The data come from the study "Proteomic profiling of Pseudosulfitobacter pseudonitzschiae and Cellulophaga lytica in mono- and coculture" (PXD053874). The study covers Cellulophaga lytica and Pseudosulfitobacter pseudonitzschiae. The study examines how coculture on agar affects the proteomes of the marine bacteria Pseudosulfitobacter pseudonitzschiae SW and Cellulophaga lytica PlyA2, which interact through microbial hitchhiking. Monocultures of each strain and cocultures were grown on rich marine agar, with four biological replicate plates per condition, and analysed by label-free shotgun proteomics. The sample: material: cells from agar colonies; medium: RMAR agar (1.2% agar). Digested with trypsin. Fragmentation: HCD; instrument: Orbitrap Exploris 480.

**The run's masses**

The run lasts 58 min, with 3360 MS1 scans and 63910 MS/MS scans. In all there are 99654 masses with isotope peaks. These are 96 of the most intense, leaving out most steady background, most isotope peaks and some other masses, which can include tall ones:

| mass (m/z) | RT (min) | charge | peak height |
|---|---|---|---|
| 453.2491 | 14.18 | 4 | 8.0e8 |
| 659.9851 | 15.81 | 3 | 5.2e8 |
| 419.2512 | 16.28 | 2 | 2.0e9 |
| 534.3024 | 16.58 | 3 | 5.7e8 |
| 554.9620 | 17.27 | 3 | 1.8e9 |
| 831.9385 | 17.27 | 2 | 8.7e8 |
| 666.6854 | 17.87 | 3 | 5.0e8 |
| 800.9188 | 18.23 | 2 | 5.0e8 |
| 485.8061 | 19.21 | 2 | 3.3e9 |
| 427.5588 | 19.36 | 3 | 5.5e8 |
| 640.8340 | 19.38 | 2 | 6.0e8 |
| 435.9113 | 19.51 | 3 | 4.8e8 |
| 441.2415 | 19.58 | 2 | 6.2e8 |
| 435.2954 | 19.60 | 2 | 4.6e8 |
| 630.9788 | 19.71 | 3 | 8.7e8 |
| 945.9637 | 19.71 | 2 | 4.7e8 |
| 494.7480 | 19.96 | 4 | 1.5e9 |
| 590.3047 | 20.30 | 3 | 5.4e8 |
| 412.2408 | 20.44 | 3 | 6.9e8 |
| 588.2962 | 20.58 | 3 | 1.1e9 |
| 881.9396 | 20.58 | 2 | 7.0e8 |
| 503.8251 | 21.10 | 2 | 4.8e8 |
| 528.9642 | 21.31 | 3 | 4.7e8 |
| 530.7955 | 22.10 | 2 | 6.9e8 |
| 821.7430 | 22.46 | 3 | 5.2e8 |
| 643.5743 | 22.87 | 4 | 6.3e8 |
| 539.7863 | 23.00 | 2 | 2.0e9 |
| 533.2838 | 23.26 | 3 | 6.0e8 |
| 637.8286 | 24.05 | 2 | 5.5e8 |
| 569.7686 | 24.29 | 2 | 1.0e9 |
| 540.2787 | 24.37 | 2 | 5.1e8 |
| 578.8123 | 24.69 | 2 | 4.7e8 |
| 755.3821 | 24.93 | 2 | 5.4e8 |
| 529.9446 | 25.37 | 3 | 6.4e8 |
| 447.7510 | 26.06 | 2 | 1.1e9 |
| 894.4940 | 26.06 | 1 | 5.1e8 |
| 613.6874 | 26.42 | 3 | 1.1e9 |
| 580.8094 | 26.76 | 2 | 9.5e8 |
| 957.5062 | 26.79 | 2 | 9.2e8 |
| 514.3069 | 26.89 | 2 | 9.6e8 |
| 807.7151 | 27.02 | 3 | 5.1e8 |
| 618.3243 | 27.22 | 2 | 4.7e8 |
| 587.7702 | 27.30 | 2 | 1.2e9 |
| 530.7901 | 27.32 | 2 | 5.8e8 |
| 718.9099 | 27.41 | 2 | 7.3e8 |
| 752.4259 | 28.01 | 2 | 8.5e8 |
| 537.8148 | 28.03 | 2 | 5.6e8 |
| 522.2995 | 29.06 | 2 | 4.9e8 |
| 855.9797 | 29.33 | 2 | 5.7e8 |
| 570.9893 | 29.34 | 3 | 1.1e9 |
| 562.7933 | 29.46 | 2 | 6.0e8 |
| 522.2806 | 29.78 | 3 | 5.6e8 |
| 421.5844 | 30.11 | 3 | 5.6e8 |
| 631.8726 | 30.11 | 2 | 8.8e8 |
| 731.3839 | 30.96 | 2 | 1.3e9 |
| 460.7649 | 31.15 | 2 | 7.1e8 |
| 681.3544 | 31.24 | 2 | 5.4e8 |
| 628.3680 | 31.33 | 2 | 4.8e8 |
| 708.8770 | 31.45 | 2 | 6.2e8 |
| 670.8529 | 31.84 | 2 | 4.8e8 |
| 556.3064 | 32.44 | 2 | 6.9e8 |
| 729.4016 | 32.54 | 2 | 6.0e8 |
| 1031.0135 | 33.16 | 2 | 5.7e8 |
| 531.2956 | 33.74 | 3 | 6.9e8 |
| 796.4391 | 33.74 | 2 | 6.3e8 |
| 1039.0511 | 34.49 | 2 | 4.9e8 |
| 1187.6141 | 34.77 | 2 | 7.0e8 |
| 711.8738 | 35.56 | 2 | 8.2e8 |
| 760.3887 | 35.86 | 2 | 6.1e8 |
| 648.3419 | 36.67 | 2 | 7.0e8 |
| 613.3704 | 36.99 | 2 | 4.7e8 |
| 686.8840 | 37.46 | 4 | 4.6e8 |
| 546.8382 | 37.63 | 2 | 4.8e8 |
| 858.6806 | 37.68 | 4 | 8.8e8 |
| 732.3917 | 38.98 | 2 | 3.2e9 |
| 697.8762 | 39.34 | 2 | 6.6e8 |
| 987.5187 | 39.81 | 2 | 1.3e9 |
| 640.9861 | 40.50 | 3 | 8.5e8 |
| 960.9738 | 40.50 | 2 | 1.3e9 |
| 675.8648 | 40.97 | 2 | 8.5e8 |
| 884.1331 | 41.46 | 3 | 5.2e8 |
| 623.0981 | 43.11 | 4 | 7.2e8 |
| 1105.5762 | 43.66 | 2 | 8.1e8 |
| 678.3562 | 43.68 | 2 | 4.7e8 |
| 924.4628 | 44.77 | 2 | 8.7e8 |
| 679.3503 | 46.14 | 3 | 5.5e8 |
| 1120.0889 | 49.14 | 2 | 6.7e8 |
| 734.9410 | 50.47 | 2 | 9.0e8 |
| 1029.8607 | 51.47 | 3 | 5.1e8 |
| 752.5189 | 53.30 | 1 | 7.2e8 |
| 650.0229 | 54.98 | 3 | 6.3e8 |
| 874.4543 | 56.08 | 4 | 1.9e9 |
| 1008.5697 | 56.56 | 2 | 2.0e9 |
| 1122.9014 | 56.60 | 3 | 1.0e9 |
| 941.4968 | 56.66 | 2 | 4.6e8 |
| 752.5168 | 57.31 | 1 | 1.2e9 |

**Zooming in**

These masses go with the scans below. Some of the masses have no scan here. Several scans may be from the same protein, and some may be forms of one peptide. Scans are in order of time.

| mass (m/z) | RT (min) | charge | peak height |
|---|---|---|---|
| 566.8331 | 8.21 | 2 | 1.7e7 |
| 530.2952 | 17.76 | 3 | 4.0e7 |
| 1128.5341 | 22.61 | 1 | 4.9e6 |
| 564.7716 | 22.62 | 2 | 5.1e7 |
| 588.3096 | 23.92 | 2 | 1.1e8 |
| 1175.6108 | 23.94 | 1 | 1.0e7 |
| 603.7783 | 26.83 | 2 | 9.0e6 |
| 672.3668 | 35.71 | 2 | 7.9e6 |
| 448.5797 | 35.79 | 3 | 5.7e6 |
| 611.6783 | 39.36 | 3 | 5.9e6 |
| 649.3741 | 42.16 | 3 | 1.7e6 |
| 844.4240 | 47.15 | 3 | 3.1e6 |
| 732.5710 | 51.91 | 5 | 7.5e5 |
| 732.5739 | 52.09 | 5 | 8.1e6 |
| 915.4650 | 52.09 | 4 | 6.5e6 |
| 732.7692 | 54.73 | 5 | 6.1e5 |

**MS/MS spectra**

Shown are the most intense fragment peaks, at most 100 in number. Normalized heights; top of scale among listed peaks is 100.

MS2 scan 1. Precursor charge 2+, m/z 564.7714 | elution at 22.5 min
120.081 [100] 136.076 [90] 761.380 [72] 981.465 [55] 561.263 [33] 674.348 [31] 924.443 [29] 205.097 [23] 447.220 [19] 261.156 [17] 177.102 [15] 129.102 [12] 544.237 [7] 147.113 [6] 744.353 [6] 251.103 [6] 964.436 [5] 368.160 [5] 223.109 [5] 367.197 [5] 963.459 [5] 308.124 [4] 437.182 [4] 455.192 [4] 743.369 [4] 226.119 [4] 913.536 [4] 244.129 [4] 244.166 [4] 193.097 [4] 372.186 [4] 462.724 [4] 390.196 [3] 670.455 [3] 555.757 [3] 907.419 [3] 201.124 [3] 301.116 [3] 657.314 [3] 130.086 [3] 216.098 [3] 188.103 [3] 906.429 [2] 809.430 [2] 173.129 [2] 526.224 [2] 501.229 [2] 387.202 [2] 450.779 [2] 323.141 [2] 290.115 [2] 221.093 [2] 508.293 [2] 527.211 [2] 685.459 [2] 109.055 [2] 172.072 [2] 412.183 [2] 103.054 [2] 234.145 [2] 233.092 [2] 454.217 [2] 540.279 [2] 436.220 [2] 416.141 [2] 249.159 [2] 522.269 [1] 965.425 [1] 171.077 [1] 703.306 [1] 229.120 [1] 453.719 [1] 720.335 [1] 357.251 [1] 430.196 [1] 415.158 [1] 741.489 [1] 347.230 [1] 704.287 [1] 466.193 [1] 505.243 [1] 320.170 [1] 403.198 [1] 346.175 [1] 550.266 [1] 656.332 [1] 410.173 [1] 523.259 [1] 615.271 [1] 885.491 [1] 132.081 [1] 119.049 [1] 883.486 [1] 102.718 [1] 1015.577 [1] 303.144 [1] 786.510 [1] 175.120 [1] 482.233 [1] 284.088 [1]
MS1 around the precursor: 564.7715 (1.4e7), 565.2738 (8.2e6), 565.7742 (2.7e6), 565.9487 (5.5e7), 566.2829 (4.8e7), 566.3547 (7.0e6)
Leading candidate: FGYSLNGENK
Conf.: high, 99%
Protein: Saccharopine dehydrogenase (NADP(+), L-lysine-forming) (Celly_0913, F0RDJ7)
What each peak is:
y_1+	147.113
y_2+	261.156
y_3+	390.196
y_4+	447.220
y_5+	561.263
y_6+	674.348
y_7+	761.380
y_8+	924.443
y_8++	462.724
y_9+	981.465
b_2+	205.097
b_3+	368.160
b_4+	455.192
y_1-H2O+	129.102
y_1-NH3+	130.086
y_2-NH3+	244.129
y_3-H2O+	372.186
y_4-NH3+	430.196
y_5-NH3+	544.237
y_6-H2O+	656.332
y_6-NH3+	657.314
y_7-H2O+	743.369
y_7-NH3+	744.353
y_8-H2O+	906.429
y_8-NH3+	907.419
y_8-H2O++	453.719
y_9-H2O+	963.459
y_9-NH3+	964.436
y_9-H2O++	482.233
b_4-H2O+	437.182
b_5-H2O+	550.266
a_2+	177.102
internal NG	172.072
internal SL-CO	173.129
internal GY-CO	193.097
internal SL	201.124
internal GY	221.093
internal YS-CO	223.109
internal YS-H2O	233.092
internal YS	251.103
internal GYS-H2O	290.115
internal NGE	301.116
internal GYS	308.124
internal NGEN	415.158
imm(F)	120.081
imm(Y)	136.076

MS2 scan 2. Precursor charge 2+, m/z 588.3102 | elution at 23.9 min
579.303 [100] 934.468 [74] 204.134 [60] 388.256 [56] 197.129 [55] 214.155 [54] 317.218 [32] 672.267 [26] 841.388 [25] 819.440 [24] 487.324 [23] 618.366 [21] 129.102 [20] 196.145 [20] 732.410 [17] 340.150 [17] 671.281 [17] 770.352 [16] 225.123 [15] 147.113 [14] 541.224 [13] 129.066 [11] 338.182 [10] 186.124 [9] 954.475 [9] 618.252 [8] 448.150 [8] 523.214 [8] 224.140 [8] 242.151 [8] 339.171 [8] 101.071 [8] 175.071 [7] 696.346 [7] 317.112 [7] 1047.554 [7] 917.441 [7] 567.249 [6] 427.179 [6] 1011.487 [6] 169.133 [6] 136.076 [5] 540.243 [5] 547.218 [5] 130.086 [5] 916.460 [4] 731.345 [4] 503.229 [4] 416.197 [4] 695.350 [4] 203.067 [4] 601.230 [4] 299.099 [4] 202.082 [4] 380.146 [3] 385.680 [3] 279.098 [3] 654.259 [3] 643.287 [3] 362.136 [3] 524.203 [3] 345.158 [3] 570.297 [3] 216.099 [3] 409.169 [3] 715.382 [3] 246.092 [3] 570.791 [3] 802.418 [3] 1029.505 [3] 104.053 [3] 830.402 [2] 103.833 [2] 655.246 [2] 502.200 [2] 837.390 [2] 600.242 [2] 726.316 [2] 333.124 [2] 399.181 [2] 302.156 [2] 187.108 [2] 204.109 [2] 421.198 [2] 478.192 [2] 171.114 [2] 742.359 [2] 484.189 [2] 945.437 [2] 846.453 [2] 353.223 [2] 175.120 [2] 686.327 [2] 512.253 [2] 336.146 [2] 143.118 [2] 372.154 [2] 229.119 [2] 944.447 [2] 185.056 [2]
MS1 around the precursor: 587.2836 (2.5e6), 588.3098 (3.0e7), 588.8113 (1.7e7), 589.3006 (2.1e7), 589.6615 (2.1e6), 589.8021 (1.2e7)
Leading candidate: QIDSNMVALGK
Conf.: high, 99%
Protein: Saccharopine dehydrogenase (NADP(+), L-lysine-forming) (Celly_0913, F0RDJ7)
What each peak is:
y_1+	147.113
y_2+	204.134
y_3+	317.218
y_4+	388.256
y_5+	487.324
y_6+	618.366
y_7+	732.410
y_8+	819.440
y_9+	934.468
y_10+	1047.554
b_2+	242.151
b_10+	1029.505
y_1-H2O+	129.102
y_1-NH3+	130.086
y_2-H2O+	186.124
y_2-NH3+	187.108
y_7-NH3+	715.382
y_8-NH3+	802.418
y_9-H2O+	916.460
y_9-NH3+	917.441
b_2-H2O+	224.140
b_2-NH3+	225.123
b_3-NH3+	340.150
b_4-NH3+	427.179
b_5-H2O+	540.243
b_5-NH3+	541.224
b_6-H2O+	671.281
b_6-NH3+	672.267
b_7-H2O+	770.352
b_8-H2O+	841.388
b_9-H2O+	954.475
b_10-H2O+	1011.487
a_1+	101.071
a_2+	214.155
precursor-H2O++	579.303
internal VA-CO	143.118
internal VA	171.114
internal DS-CO	175.071
internal DS-H2O	185.056
internal SN	202.082
internal DS	203.067
internal ID	229.119
internal NM	246.092
internal DSN-H2O	299.099
internal MVA	302.156
internal DSN	317.112
internal SNM	333.124
internal NMV	345.158
internal NMVA	416.197
internal DSNM	448.150
imm(M)	104.053

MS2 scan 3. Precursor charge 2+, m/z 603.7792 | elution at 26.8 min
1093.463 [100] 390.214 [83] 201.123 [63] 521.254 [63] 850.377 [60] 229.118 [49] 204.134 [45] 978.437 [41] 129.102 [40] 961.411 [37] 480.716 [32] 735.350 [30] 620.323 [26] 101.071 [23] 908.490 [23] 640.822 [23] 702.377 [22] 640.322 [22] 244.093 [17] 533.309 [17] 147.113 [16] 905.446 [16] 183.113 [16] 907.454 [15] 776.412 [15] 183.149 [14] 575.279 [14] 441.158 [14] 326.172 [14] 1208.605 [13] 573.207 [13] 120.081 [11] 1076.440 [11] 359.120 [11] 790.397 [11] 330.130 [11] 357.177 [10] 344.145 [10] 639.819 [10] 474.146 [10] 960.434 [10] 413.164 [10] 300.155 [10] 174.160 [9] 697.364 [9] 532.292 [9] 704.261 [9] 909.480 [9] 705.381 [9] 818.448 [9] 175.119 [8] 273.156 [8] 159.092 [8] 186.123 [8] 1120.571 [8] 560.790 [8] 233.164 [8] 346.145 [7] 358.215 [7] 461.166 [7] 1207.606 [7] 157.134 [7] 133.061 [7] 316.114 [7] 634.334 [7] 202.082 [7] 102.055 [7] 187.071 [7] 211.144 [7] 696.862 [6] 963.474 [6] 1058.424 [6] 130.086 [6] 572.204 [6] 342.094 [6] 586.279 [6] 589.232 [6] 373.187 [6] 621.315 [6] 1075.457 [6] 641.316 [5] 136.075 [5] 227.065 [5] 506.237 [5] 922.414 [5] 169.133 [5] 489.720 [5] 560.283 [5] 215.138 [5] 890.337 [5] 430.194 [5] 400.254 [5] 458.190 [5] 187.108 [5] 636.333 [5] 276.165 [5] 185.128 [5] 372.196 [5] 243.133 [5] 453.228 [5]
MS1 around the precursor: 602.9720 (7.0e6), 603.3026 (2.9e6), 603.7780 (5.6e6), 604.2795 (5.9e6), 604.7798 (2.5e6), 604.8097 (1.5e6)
Leading candidate: IDQDDVMWGK
Conf.: high, 99%
Protein: Saccharopine dehydrogenase (NADP(+), L-lysine-forming) (Celly_0913, F0RDJ7)
What each peak is:
y_1+	147.113
y_2+	204.134
y_3+	390.214
y_4+	521.254
y_5+	620.323
y_6+	735.350
y_7+	850.377
y_8+	978.437
y_8++	489.720
y_9+	1093.463
b_2+	229.118
b_3+	357.177
y_1-H2O+	129.102
y_1-NH3+	130.086
y_2-H2O+	186.123
y_2-NH3+	187.108
y_3-NH3+	373.187
y_8-NH3+	961.411
y_8-H2O++	480.716
y_9-H2O+	1075.457
y_9-NH3+	1076.440
a_2+	201.123
internal DQ	244.093
internal DDV	330.130
internal DVM	346.145
internal DQD	359.120
internal QDDV	458.190
internal DQDD	474.146
imm(Q)	101.071
imm(W)	159.092

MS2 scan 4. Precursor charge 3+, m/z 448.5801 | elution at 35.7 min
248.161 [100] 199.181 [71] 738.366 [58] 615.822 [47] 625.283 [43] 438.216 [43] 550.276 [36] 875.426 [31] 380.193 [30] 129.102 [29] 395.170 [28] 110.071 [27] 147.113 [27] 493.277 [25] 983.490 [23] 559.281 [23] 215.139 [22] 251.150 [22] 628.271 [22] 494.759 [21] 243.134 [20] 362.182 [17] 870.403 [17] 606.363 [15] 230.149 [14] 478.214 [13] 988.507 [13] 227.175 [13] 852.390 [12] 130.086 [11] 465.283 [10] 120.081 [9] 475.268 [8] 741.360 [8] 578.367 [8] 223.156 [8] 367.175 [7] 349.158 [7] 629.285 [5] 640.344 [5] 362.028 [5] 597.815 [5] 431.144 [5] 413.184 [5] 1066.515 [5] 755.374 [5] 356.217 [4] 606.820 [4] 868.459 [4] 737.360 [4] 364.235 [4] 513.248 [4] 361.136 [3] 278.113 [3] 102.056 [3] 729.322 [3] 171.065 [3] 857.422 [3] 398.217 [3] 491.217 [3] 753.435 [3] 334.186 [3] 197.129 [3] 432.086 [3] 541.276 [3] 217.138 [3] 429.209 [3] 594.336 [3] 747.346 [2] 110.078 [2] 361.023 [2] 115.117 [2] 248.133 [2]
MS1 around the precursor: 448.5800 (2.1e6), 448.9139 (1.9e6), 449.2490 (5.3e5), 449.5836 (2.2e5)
Leading candidate: LLELHLFDDTK
Conf.: high, 99%
Protein: Saccharopine dehydrogenase (NADP(+), L-lysine-forming) (Celly_0913, F0RDJ7)
What each peak is:
y_1+	147.113
y_2+	248.161
y_4+	478.214
y_5+	625.283
y_6+	738.366
y_7+	875.426
y_7++	438.216
y_8+	988.507
y_8++	494.759
y_9++	559.281
y_10++	615.822
b_2+	227.175
b_3+	356.217
b_5+	606.363
y_1-H2O+	129.102
y_1-NH3+	130.086
y_2-H2O+	230.149
y_7-H2O+	857.422
y_7-H2O++	429.209
y_9-H2O++	550.276
y_10-H2O++	606.820
a_2+	199.181
a_5+	578.367
internal LE-CO	215.139
internal LH-CO	223.156
internal LE	243.134
internal LH	251.150
internal ELH-H2O	362.182
internal LHL	364.235
internal ELH	380.193
internal HLF	398.217
internal LFDD	491.217
internal LELH	493.277
internal HLFD	513.248
imm(E)	102.056
imm(H)	110.071
imm(F)	120.081

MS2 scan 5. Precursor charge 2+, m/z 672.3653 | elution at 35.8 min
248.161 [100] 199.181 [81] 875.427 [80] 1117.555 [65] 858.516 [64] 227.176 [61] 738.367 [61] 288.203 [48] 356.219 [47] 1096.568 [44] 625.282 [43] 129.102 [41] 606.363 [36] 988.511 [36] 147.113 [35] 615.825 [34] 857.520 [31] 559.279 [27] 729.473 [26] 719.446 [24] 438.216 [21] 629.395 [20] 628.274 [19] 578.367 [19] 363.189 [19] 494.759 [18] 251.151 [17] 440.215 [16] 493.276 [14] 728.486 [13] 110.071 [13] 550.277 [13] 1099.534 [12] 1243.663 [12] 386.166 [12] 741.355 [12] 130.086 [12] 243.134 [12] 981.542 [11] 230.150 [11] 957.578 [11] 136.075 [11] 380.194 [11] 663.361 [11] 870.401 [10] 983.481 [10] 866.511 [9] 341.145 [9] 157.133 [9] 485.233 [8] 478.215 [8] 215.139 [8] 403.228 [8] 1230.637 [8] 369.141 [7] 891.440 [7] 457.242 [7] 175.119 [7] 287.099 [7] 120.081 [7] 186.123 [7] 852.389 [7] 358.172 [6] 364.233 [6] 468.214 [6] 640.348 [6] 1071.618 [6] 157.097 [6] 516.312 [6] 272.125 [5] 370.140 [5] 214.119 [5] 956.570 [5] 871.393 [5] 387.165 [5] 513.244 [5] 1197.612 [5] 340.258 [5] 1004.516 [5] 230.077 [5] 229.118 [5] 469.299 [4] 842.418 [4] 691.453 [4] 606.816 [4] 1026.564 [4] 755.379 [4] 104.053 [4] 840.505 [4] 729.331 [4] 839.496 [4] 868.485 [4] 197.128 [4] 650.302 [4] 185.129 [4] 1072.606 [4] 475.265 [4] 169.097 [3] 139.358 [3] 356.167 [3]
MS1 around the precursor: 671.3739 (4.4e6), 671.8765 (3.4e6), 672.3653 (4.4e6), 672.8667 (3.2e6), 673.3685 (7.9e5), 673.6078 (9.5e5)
The same neutral mass as scan 4, at another charge and at about the same time. Recurring here: scan 4's y_5+, y_6+, y_7+, y_7++, y_8+, y_8++, y_9++ and y_10++.
Leading candidate: LLELHLFDDTK
Conf.: high, 99%
Protein: Saccharopine dehydrogenase (NADP(+), L-lysine-forming) (Celly_0913, F0RDJ7)
What each peak is:
y_1+	147.113
y_2+	248.161
y_3+	363.189
y_4+	478.215
y_5+	625.282
y_6+	738.367
y_7+	875.427
y_7++	438.216
y_8+	988.511
y_8++	494.759
y_9+	1117.555
y_9++	559.279
y_10+	1230.637
y_10++	615.825
b_2+	227.176
b_3+	356.219
b_4+	469.299
b_5+	606.363
b_6+	719.446
b_7+	866.511
b_8+	981.542
b_9+	1096.568
b_10+	1197.612
y_1-H2O+	129.102
y_1-NH3+	130.086
y_2-H2O+	230.150
y_9-H2O+	1099.534
y_9-H2O++	550.277
y_10-H2O++	606.816
a_2+	199.181
a_5+	578.367
a_6+	691.453
precursor-H2O++	663.361
internal LE-CO	215.139
internal LE	243.134
internal LH	251.151
internal LHL	364.233
internal ELH	380.194
internal LELH	493.276
internal HLFD	513.244
imm(H)	110.071
imm(F)	120.081
Probable second peptide in the scan: VGDNVEVLIDIR [z=2] - b_2+ 157.097, y_1+ 175.119, b_3+ 272.125, y_2+ 288.203, b_4+ 386.166, y_3+ 403.228, b_5+ 485.233, y_4+ 516.312, y_5+ 629.395

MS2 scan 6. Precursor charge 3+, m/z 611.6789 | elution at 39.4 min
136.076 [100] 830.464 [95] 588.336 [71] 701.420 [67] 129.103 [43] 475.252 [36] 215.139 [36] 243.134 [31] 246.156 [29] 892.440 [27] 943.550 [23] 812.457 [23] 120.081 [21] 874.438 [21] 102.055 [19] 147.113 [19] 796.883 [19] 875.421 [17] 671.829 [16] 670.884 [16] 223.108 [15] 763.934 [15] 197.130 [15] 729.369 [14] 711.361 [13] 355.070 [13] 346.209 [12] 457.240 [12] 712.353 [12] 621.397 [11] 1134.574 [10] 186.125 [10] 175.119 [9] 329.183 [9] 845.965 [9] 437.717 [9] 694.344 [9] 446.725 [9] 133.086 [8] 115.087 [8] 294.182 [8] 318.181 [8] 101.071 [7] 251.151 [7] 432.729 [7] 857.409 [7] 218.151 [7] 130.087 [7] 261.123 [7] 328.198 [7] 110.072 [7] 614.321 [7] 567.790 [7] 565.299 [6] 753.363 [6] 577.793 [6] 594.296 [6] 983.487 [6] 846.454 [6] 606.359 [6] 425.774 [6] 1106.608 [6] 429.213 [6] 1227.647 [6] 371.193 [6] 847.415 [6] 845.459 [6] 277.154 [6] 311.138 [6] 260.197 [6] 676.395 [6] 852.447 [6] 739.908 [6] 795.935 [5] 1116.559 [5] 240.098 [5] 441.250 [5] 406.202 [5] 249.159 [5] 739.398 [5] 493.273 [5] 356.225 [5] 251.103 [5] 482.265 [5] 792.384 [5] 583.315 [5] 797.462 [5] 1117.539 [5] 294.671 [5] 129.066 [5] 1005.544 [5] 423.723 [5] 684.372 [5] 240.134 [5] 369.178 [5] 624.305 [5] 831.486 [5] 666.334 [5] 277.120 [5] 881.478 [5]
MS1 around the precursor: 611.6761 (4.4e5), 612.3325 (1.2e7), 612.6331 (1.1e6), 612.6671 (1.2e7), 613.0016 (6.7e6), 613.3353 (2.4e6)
Leading candidate: LELHLFDDTKFITLK
Conf.: fairly high, 85%
Protein: Saccharopine dehydrogenase (NADP(+), L-lysine-forming) (Celly_0913, F0RDJ7)
What each peak is:
y_1+	147.113
y_2+	260.197
y_5+	621.397
y_7++	425.774
y_10+	1227.647
y_11++	670.884
y_12++	739.398
y_13++	795.935
b_2+	243.134
b_3+	356.225
b_4+	493.273
b_5+	606.359
b_8+	983.487
y_1-H2O+	129.103
y_1-NH3+	130.087
b_11-NH3++	671.829
a_2+	215.139
imm(E)	102.055
imm(H)	110.072
imm(F)	120.081

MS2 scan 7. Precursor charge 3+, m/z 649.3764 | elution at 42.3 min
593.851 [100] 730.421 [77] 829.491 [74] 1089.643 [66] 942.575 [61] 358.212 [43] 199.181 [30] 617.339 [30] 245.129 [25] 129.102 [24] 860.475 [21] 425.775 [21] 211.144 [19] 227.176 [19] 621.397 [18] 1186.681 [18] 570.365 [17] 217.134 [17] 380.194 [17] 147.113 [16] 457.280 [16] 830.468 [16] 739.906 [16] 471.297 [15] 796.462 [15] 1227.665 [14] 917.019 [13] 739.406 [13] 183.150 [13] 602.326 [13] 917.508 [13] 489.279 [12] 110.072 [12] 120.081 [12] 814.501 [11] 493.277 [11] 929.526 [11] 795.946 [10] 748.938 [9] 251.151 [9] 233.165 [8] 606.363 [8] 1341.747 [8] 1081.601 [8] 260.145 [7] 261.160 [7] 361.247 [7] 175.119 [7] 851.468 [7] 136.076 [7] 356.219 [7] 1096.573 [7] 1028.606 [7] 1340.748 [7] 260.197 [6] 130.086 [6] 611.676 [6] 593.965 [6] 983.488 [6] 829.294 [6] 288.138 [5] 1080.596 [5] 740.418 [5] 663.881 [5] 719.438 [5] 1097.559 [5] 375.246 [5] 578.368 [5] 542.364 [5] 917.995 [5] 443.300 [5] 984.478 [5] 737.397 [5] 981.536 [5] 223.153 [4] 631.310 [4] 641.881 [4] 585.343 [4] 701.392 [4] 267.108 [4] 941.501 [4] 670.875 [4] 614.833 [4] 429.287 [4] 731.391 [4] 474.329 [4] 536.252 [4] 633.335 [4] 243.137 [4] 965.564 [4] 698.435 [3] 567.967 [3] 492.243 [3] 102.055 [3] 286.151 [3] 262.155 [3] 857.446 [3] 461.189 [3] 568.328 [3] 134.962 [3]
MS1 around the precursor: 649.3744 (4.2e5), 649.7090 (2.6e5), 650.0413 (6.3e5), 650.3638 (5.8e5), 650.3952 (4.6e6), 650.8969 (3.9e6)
Compared with scan 6, the neutral mass is about 113.09 Da heavier. Shared peaks include that scan's y_1+, y_2+, y_5+, y_7++, y_10+, y_11++, y_12++ and y_13++. Shifted by that mass: scan 6's b_2+ to 356.219 (b_3+ here), b_4+ to 606.363 (b_5+ here), b_5+ to 719.438 (b_6+ here), b_8+ to 1096.573 (b_9+ here).
Leading candidate: LLELHLFDDTKFITLK
Conf.: high, 99%
Protein: Saccharopine dehydrogenase (NADP(+), L-lysine-forming) (Celly_0913, F0RDJ7)
What each peak is:
y_1+	147.113
y_2+	260.197
y_3+	361.247
y_4+	474.329
y_5+	621.397
y_6++	375.246
y_7++	425.775
y_8+	965.564
y_9+	1080.596
y_10+	1227.665
y_11+	1340.748
y_11++	670.875
y_12++	739.406
y_13++	795.946
y_14++	860.475
y_15++	917.019
y_15+++	611.676
b_2+	227.176
b_3+	356.219
b_5+	606.363
b_6+	719.438
b_8+	981.536
b_9+	1096.573
y_1-H2O+	129.102
y_1-NH3+	130.086
y_14-H2O++	851.468
a_2+	199.181
a_5+	578.368
internal ELH	380.194
internal DTKF	492.243
internal LELH	493.277
imm(E)	102.055
imm(H)	110.072
imm(F)	120.081
y_12++ iso1	739.906
y_11+ iso1	1341.747

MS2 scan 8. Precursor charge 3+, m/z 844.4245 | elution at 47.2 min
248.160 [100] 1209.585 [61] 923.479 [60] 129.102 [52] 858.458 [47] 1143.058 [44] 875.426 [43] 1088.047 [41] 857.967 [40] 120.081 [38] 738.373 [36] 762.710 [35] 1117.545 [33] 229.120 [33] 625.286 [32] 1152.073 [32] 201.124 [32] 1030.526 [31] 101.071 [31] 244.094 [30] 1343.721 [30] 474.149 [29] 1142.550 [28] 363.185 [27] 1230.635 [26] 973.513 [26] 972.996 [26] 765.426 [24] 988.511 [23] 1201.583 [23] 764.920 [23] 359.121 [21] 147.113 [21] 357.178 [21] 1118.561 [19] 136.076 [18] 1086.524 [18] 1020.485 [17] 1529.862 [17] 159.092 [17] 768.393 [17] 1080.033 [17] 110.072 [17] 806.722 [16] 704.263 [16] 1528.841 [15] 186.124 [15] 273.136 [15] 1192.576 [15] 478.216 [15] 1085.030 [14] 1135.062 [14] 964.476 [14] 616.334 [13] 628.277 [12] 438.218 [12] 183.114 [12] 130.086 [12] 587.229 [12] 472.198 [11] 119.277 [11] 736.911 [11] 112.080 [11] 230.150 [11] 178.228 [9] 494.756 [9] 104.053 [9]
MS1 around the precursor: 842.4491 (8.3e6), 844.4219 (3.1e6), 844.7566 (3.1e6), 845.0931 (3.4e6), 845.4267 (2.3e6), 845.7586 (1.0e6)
Against scan 4, this peptide measures about 1187.53 Da heavier. Recurring here: that scan's y_2+, y_4+, y_5+, y_6+, y_7+, y_7++, y_8+ and y_8++. Shifted by that mass, divided by the ion's charge: scan 4's y_10++ to 1209.585 (y_20++ here).
Leading candidate: IDQDDVMWGKLLELHLFDDTK
Conf.: high, 99%
Protein: Saccharopine dehydrogenase (NADP(+), L-lysine-forming) (Celly_0913, F0RDJ7)
What each peak is:
y_1+	147.113
y_2+	248.160
y_3+	363.185
y_4+	478.216
y_5+	625.286
y_6+	738.373
y_7+	875.426
y_7++	438.218
y_8+	988.511
y_8++	494.756
y_9+	1117.545
y_10+	1230.635
y_11+	1343.721
y_13+	1528.841
y_13++	764.920
y_14++	857.967
y_15++	923.479
y_17++	1030.526
y_18++	1088.047
y_19++	1152.073
y_20++	1209.585
y_20+++	806.722
b_2+	229.120
b_3+	357.178
b_4+	472.198
b_5+	587.229
b_18++	1085.030
b_19++	1142.550
y_1-H2O+	129.102
y_1-NH3+	130.086
y_2-H2O+	230.150
y_19-H2O++	1143.058
a_2+	201.124
internal GK	186.124
internal DQ	244.094
internal DQD	359.121
internal DQDD	474.149
imm(Q)	101.071
imm(M)	104.053
imm(H)	110.072
imm(F)	120.081
imm(W)	159.092
y_13++ iso1	765.426

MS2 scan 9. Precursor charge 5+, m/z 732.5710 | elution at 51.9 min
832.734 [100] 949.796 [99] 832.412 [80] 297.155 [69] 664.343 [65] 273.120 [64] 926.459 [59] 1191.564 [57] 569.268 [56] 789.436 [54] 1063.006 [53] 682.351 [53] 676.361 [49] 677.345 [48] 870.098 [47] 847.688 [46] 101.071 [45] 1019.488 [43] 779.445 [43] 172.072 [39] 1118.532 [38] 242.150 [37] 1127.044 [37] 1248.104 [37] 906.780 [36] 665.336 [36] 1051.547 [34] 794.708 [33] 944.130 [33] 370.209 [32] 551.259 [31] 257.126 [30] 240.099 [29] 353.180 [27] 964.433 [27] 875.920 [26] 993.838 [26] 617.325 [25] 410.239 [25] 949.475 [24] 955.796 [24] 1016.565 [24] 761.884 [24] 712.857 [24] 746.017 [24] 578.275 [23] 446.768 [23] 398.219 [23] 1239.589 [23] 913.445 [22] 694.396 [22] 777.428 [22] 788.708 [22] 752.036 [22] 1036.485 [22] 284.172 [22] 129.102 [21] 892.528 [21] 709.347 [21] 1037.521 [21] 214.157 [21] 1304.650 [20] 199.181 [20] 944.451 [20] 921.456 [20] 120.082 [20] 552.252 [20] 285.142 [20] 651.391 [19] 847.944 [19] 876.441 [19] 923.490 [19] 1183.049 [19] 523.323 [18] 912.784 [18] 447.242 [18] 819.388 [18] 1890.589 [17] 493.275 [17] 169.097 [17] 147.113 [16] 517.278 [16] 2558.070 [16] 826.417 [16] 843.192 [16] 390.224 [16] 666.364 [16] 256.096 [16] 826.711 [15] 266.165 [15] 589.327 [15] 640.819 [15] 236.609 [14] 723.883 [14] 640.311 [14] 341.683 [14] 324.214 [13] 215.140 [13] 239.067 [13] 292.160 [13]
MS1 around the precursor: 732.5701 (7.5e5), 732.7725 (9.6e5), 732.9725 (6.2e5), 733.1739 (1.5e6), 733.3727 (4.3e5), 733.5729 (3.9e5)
Leading candidate: NGTPAQILQQILEQSWTLDKDDKDMIVMYHK
Conf.: high, 99%
Protein: Saccharopine dehydrogenase (NADP(+), L-lysine-forming) (Celly_0913, F0RDJ7)
What each peak is:
y_1+	147.113
y_2+	284.172
y_3+	447.242
y_4+	578.275
y_5+	677.345
y_7+	921.456
y_8+	1036.485
y_10++	640.311
y_12++	761.884
y_13++	819.388
y_14++	875.920
y_15++	926.459
y_16++	1019.488
y_17++	1063.006
y_18++	1127.044
y_19++	1191.564
y_19+++	794.708
y_20+++	832.412
y_21++	1304.650
y_21+++	870.098
y_22+++	912.784
b_2+	172.072
b_3+	273.120
b_6+	569.268
b_7+	682.351
b_9+	923.490
b_10+	1051.547
b_22++	1248.104
b_24+++	913.445
y_1-H2O+	129.102
y_18-NH3++	1118.532
y_19-NH3++	1183.049
b_3-NH3+	256.096
b_6-H2O+	551.259
b_6-NH3+	552.252
b_7-H2O+	664.343
b_7-NH3+	665.336
b_8-H2O+	777.428
b_22-NH3++	1239.589
internal PA	169.097
internal TL	215.140
internal QI	242.150
internal QQ	257.126
internal PAQ	297.155
internal LQQ	370.209
internal PAQI	410.239
internal PAQIL	523.323
imm(Q)	101.071
y_10++ iso1	640.819

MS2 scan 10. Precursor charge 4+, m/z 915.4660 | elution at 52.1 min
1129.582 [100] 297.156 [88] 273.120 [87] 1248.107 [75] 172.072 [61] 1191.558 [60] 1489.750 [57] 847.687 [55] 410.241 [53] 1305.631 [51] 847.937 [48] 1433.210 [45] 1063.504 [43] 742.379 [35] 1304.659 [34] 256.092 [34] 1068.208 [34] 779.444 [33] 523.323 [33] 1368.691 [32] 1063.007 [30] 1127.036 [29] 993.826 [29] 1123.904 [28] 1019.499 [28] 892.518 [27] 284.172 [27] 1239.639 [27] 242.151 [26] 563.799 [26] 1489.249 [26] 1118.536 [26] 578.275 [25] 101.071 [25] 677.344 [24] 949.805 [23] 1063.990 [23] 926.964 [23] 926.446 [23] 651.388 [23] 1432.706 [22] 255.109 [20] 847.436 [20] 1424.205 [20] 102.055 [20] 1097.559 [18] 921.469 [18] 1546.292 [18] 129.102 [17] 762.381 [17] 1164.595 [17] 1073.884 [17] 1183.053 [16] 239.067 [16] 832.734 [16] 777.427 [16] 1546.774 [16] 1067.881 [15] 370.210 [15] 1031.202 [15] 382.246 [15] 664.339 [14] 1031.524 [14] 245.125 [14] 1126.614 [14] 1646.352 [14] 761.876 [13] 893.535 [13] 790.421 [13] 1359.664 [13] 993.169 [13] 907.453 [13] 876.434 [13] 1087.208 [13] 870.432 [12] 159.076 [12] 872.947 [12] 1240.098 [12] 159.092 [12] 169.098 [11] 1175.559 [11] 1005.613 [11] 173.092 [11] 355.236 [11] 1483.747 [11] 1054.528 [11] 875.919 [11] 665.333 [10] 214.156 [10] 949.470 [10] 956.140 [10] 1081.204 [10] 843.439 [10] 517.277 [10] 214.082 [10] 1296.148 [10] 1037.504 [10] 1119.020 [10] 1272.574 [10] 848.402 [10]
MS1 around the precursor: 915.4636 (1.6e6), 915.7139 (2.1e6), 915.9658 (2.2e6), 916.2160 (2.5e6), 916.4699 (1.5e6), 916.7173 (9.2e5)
The same neutral mass as scan 9, in a different charge state and at about the same time. Shared peaks include scan 9's y_12++, y_14++, y_15++, y_16++, y_17++, y_18++, y_19++ and y_21++.
Leading candidate: NGTPAQILQQILEQSWTLDKDDKDMIVMYHK
Conf.: high, 99%
Protein: Saccharopine dehydrogenase (NADP(+), L-lysine-forming) (Celly_0913, F0RDJ7)
What each peak is:
y_2+	284.172
y_4+	578.275
y_5+	677.344
y_6+	790.421
y_7+	921.469
y_9+	1164.595
y_12++	761.876
y_14++	875.919
y_15++	926.446
y_16++	1019.499
y_17++	1063.007
y_18++	1127.036
y_19++	1191.558
y_21++	1304.659
y_22++	1368.691
y_23++	1432.706
y_24++	1489.249
y_24+++	993.169
y_28+++	1129.582
y_28++++	847.436
b_2+	172.072
b_3+	273.120
b_22++	1248.107
y_1-H2O+	129.102
y_18-NH3++	1118.536
y_19-NH3++	1183.053
y_21-NH3++	1296.148
y_22-H2O++	1359.664
y_23-NH3++	1424.205
b_3-H2O+	255.109
b_3-NH3+	256.092
b_7-H2O+	664.339
b_7-NH3+	665.333
b_8-H2O+	777.427
a_3+	245.125
internal GT	159.076
internal PA	169.098
internal QI-CO	214.156
internal QI	242.151
internal PAQ	297.156
internal QIL	355.236
internal LQQ	370.210
internal PAQI	410.241
internal PAQIL	523.323
imm(Q)	101.071
imm(E)	102.055
imm(W)	159.092
y_12++ iso1	762.381
y_28++++ iso1	847.687
y_28++++ iso2	847.937
y_17++ iso1	1063.504
y_23++ iso1	1433.210
y_24++ iso1	1489.750

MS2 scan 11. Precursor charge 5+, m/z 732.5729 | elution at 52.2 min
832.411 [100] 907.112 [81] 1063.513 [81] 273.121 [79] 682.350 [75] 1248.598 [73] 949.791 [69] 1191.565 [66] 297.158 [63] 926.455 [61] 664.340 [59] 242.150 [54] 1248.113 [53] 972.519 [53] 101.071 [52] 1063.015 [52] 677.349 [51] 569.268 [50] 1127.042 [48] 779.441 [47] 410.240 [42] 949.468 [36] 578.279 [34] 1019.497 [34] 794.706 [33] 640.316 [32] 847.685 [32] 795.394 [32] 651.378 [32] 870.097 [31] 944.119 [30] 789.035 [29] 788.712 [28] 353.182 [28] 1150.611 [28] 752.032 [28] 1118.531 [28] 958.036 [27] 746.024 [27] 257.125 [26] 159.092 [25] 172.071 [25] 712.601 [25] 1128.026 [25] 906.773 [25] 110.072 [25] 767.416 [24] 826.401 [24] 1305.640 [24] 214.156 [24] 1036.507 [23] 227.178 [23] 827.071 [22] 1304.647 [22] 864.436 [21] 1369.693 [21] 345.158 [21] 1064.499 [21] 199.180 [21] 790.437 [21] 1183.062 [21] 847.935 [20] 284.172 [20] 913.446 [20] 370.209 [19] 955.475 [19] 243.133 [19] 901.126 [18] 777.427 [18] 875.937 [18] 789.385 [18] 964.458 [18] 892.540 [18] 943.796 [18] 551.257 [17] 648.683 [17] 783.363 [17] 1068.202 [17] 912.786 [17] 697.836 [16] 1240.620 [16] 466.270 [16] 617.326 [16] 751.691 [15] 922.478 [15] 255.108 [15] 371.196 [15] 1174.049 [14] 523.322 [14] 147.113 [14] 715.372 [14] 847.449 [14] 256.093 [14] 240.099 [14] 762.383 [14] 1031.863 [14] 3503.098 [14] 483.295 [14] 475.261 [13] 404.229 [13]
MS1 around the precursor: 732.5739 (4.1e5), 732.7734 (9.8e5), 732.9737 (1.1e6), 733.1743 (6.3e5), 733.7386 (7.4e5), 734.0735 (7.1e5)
Same neutral mass as scan 10, at another charge and at about the same time. The peaks in common include that scan's y_6+, y_14++, y_15++, y_16++, y_17++, y_18++, y_19++ and y_21++.
Leading candidate: NGTPAQILQQILEQSWTLDKDDKDMIVMYHK
Conf.: high, 99%
Protein: Saccharopine dehydrogenase (NADP(+), L-lysine-forming) (Celly_0913, F0RDJ7)
What each peak is:
y_1+	147.113
y_2+	284.172
y_4+	578.279
y_5+	677.349
y_6+	790.437
y_8+	1036.507
y_10++	640.316
y_11++	697.836
y_14++	875.937
y_15++	926.455
y_16++	1019.497
y_17++	1063.015
y_18++	1127.042
y_18+++	751.691
y_19++	1191.565
y_19+++	794.706
y_20+++	832.411
y_21++	1304.647
y_21+++	870.097
y_22+++	912.786
y_23+++	955.475
b_2+	172.071
b_3+	273.121
b_6+	569.268
b_7+	682.350
b_22++	1248.113
b_24++	1369.693
b_24+++	913.446
y_18-NH3++	1118.531
y_19-NH3++	1183.062
b_3-H2O+	255.108
b_3-NH3+	256.093
b_6-H2O+	551.257
b_7-H2O+	664.340
b_8-H2O+	777.427
internal IL-CO	199.180
internal QI-CO	214.156
internal IL	227.178
internal QI	242.150
internal LE	243.133
internal QQ	257.125
internal PAQ	297.158
internal LEQ-H2O	353.182
internal LQQ	370.209
internal LEQ	371.196
internal PAQI	410.240
internal QILQ	483.295
internal PAQIL	523.322
imm(Q)	101.071
imm(H)	110.072
imm(W)	159.092
y_18+++ iso1	752.032
y_17++ iso1	1063.513

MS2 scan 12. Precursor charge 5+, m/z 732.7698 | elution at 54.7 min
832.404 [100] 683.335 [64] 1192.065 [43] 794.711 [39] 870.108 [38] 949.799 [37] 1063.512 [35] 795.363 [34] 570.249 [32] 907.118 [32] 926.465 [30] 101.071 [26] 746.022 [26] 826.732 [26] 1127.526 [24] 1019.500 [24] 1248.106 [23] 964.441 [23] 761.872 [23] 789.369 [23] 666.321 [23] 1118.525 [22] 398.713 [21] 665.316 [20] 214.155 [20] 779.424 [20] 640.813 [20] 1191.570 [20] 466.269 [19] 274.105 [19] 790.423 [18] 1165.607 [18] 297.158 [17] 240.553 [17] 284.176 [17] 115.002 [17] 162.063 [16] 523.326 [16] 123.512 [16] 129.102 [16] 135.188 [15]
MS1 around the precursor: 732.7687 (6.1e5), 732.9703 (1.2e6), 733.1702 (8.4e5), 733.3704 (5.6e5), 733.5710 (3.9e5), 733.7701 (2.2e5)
Against scan 10, this peptide measures about 0.98 Da heavier. The peaks in common include that scan's y_2+, y_6+, y_12++, y_15++, y_16++ and y_19++. Shifted by that mass: that scan's b_3+ to 274.105.
Leading candidate: N(deam)GTPAQILQQILEQSWTLDKDDKDMIVMYHK
Conf.: fairly high, 85%
Protein: Saccharopine dehydrogenase (NADP(+), L-lysine-forming) (Celly_0913, F0RDJ7)
What each peak is:
y_2+	284.176
y_6+	790.423
y_12++	761.872
y_15++	926.465
y_16++	1019.500
y_19++	1191.570
y_19+++	794.711
y_20++	1248.106
y_20+++	832.404
y_21+++	870.108
b_3+	274.105
b_6+	570.249
b_7+	683.335
b_11+	1165.607
y_1-H2O+	129.102
y_18-NH3++	1118.525
b_7-H2O+	665.316
b_7-NH3+	666.321
internal PAQ	297.158
internal PAQIL	523.326
imm(Q)	101.071
y_19++ iso1	1192.065

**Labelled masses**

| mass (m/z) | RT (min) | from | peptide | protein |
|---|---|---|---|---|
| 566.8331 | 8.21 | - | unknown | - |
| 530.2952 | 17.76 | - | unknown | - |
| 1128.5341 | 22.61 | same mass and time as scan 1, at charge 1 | FGYSLNGENK | Saccharopine dehydrogenase (NADP(+), L-lysine-forming) (F0RDJ7) |
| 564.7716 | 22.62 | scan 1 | FGYSLNGENK | Saccharopine dehydrogenase (NADP(+), L-lysine-forming) (F0RDJ7) |
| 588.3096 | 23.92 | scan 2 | QIDSNMVALGK | Saccharopine dehydrogenase (NADP(+), L-lysine-forming) (F0RDJ7) |
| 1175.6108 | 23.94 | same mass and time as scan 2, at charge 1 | QIDSNMVALGK | Saccharopine dehydrogenase (NADP(+), L-lysine-forming) (F0RDJ7) |
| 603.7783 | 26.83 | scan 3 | IDQDDVMWGK | Saccharopine dehydrogenase (NADP(+), L-lysine-forming) (F0RDJ7) |
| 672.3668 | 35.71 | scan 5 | LLELHLFDDTK | Saccharopine dehydrogenase (NADP(+), L-lysine-forming) (F0RDJ7) |
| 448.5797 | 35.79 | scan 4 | LLELHLFDDTK | Saccharopine dehydrogenase (NADP(+), L-lysine-forming) (F0RDJ7) |
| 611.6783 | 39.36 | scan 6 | LELHLFDDTKFITLK | Saccharopine dehydrogenase (NADP(+), L-lysine-forming) (F0RDJ7) |
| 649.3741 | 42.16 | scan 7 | LLELHLFDDTKFITLK | Saccharopine dehydrogenase (NADP(+), L-lysine-forming) (F0RDJ7) |
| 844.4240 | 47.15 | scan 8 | IDQDDVMWGKLLELHLFDDTK | Saccharopine dehydrogenase (NADP(+), L-lysine-forming) (F0RDJ7) |
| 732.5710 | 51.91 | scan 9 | NGTPAQILQQILEQSWTLDKDDKDMIVMYHK | Saccharopine dehydrogenase (NADP(+), L-lysine-forming) (F0RDJ7) |
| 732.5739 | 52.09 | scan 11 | NGTPAQILQQILEQSWTLDKDDKDMIVMYHK | Saccharopine dehydrogenase (NADP(+), L-lysine-forming) (F0RDJ7) |
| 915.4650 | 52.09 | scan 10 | NGTPAQILQQILEQSWTLDKDDKDMIVMYHK | Saccharopine dehydrogenase (NADP(+), L-lysine-forming) (F0RDJ7) |
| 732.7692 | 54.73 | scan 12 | N(deam)GTPAQILQQILEQSWTLDKDDKDMIVMYHK | Saccharopine dehydrogenase (NADP(+), L-lysine-forming) (F0RDJ7) |

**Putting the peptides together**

- Scans 1, 2, 3, 4, 5, 6, 7, 8, 9, 10, 11 and 12: 8 peptides of Saccharopine dehydrogenase (NADP(+), L-lysine-forming) (Celly_0913, F0RDJ7). These scans cover residues 308-385 of its 457 residues.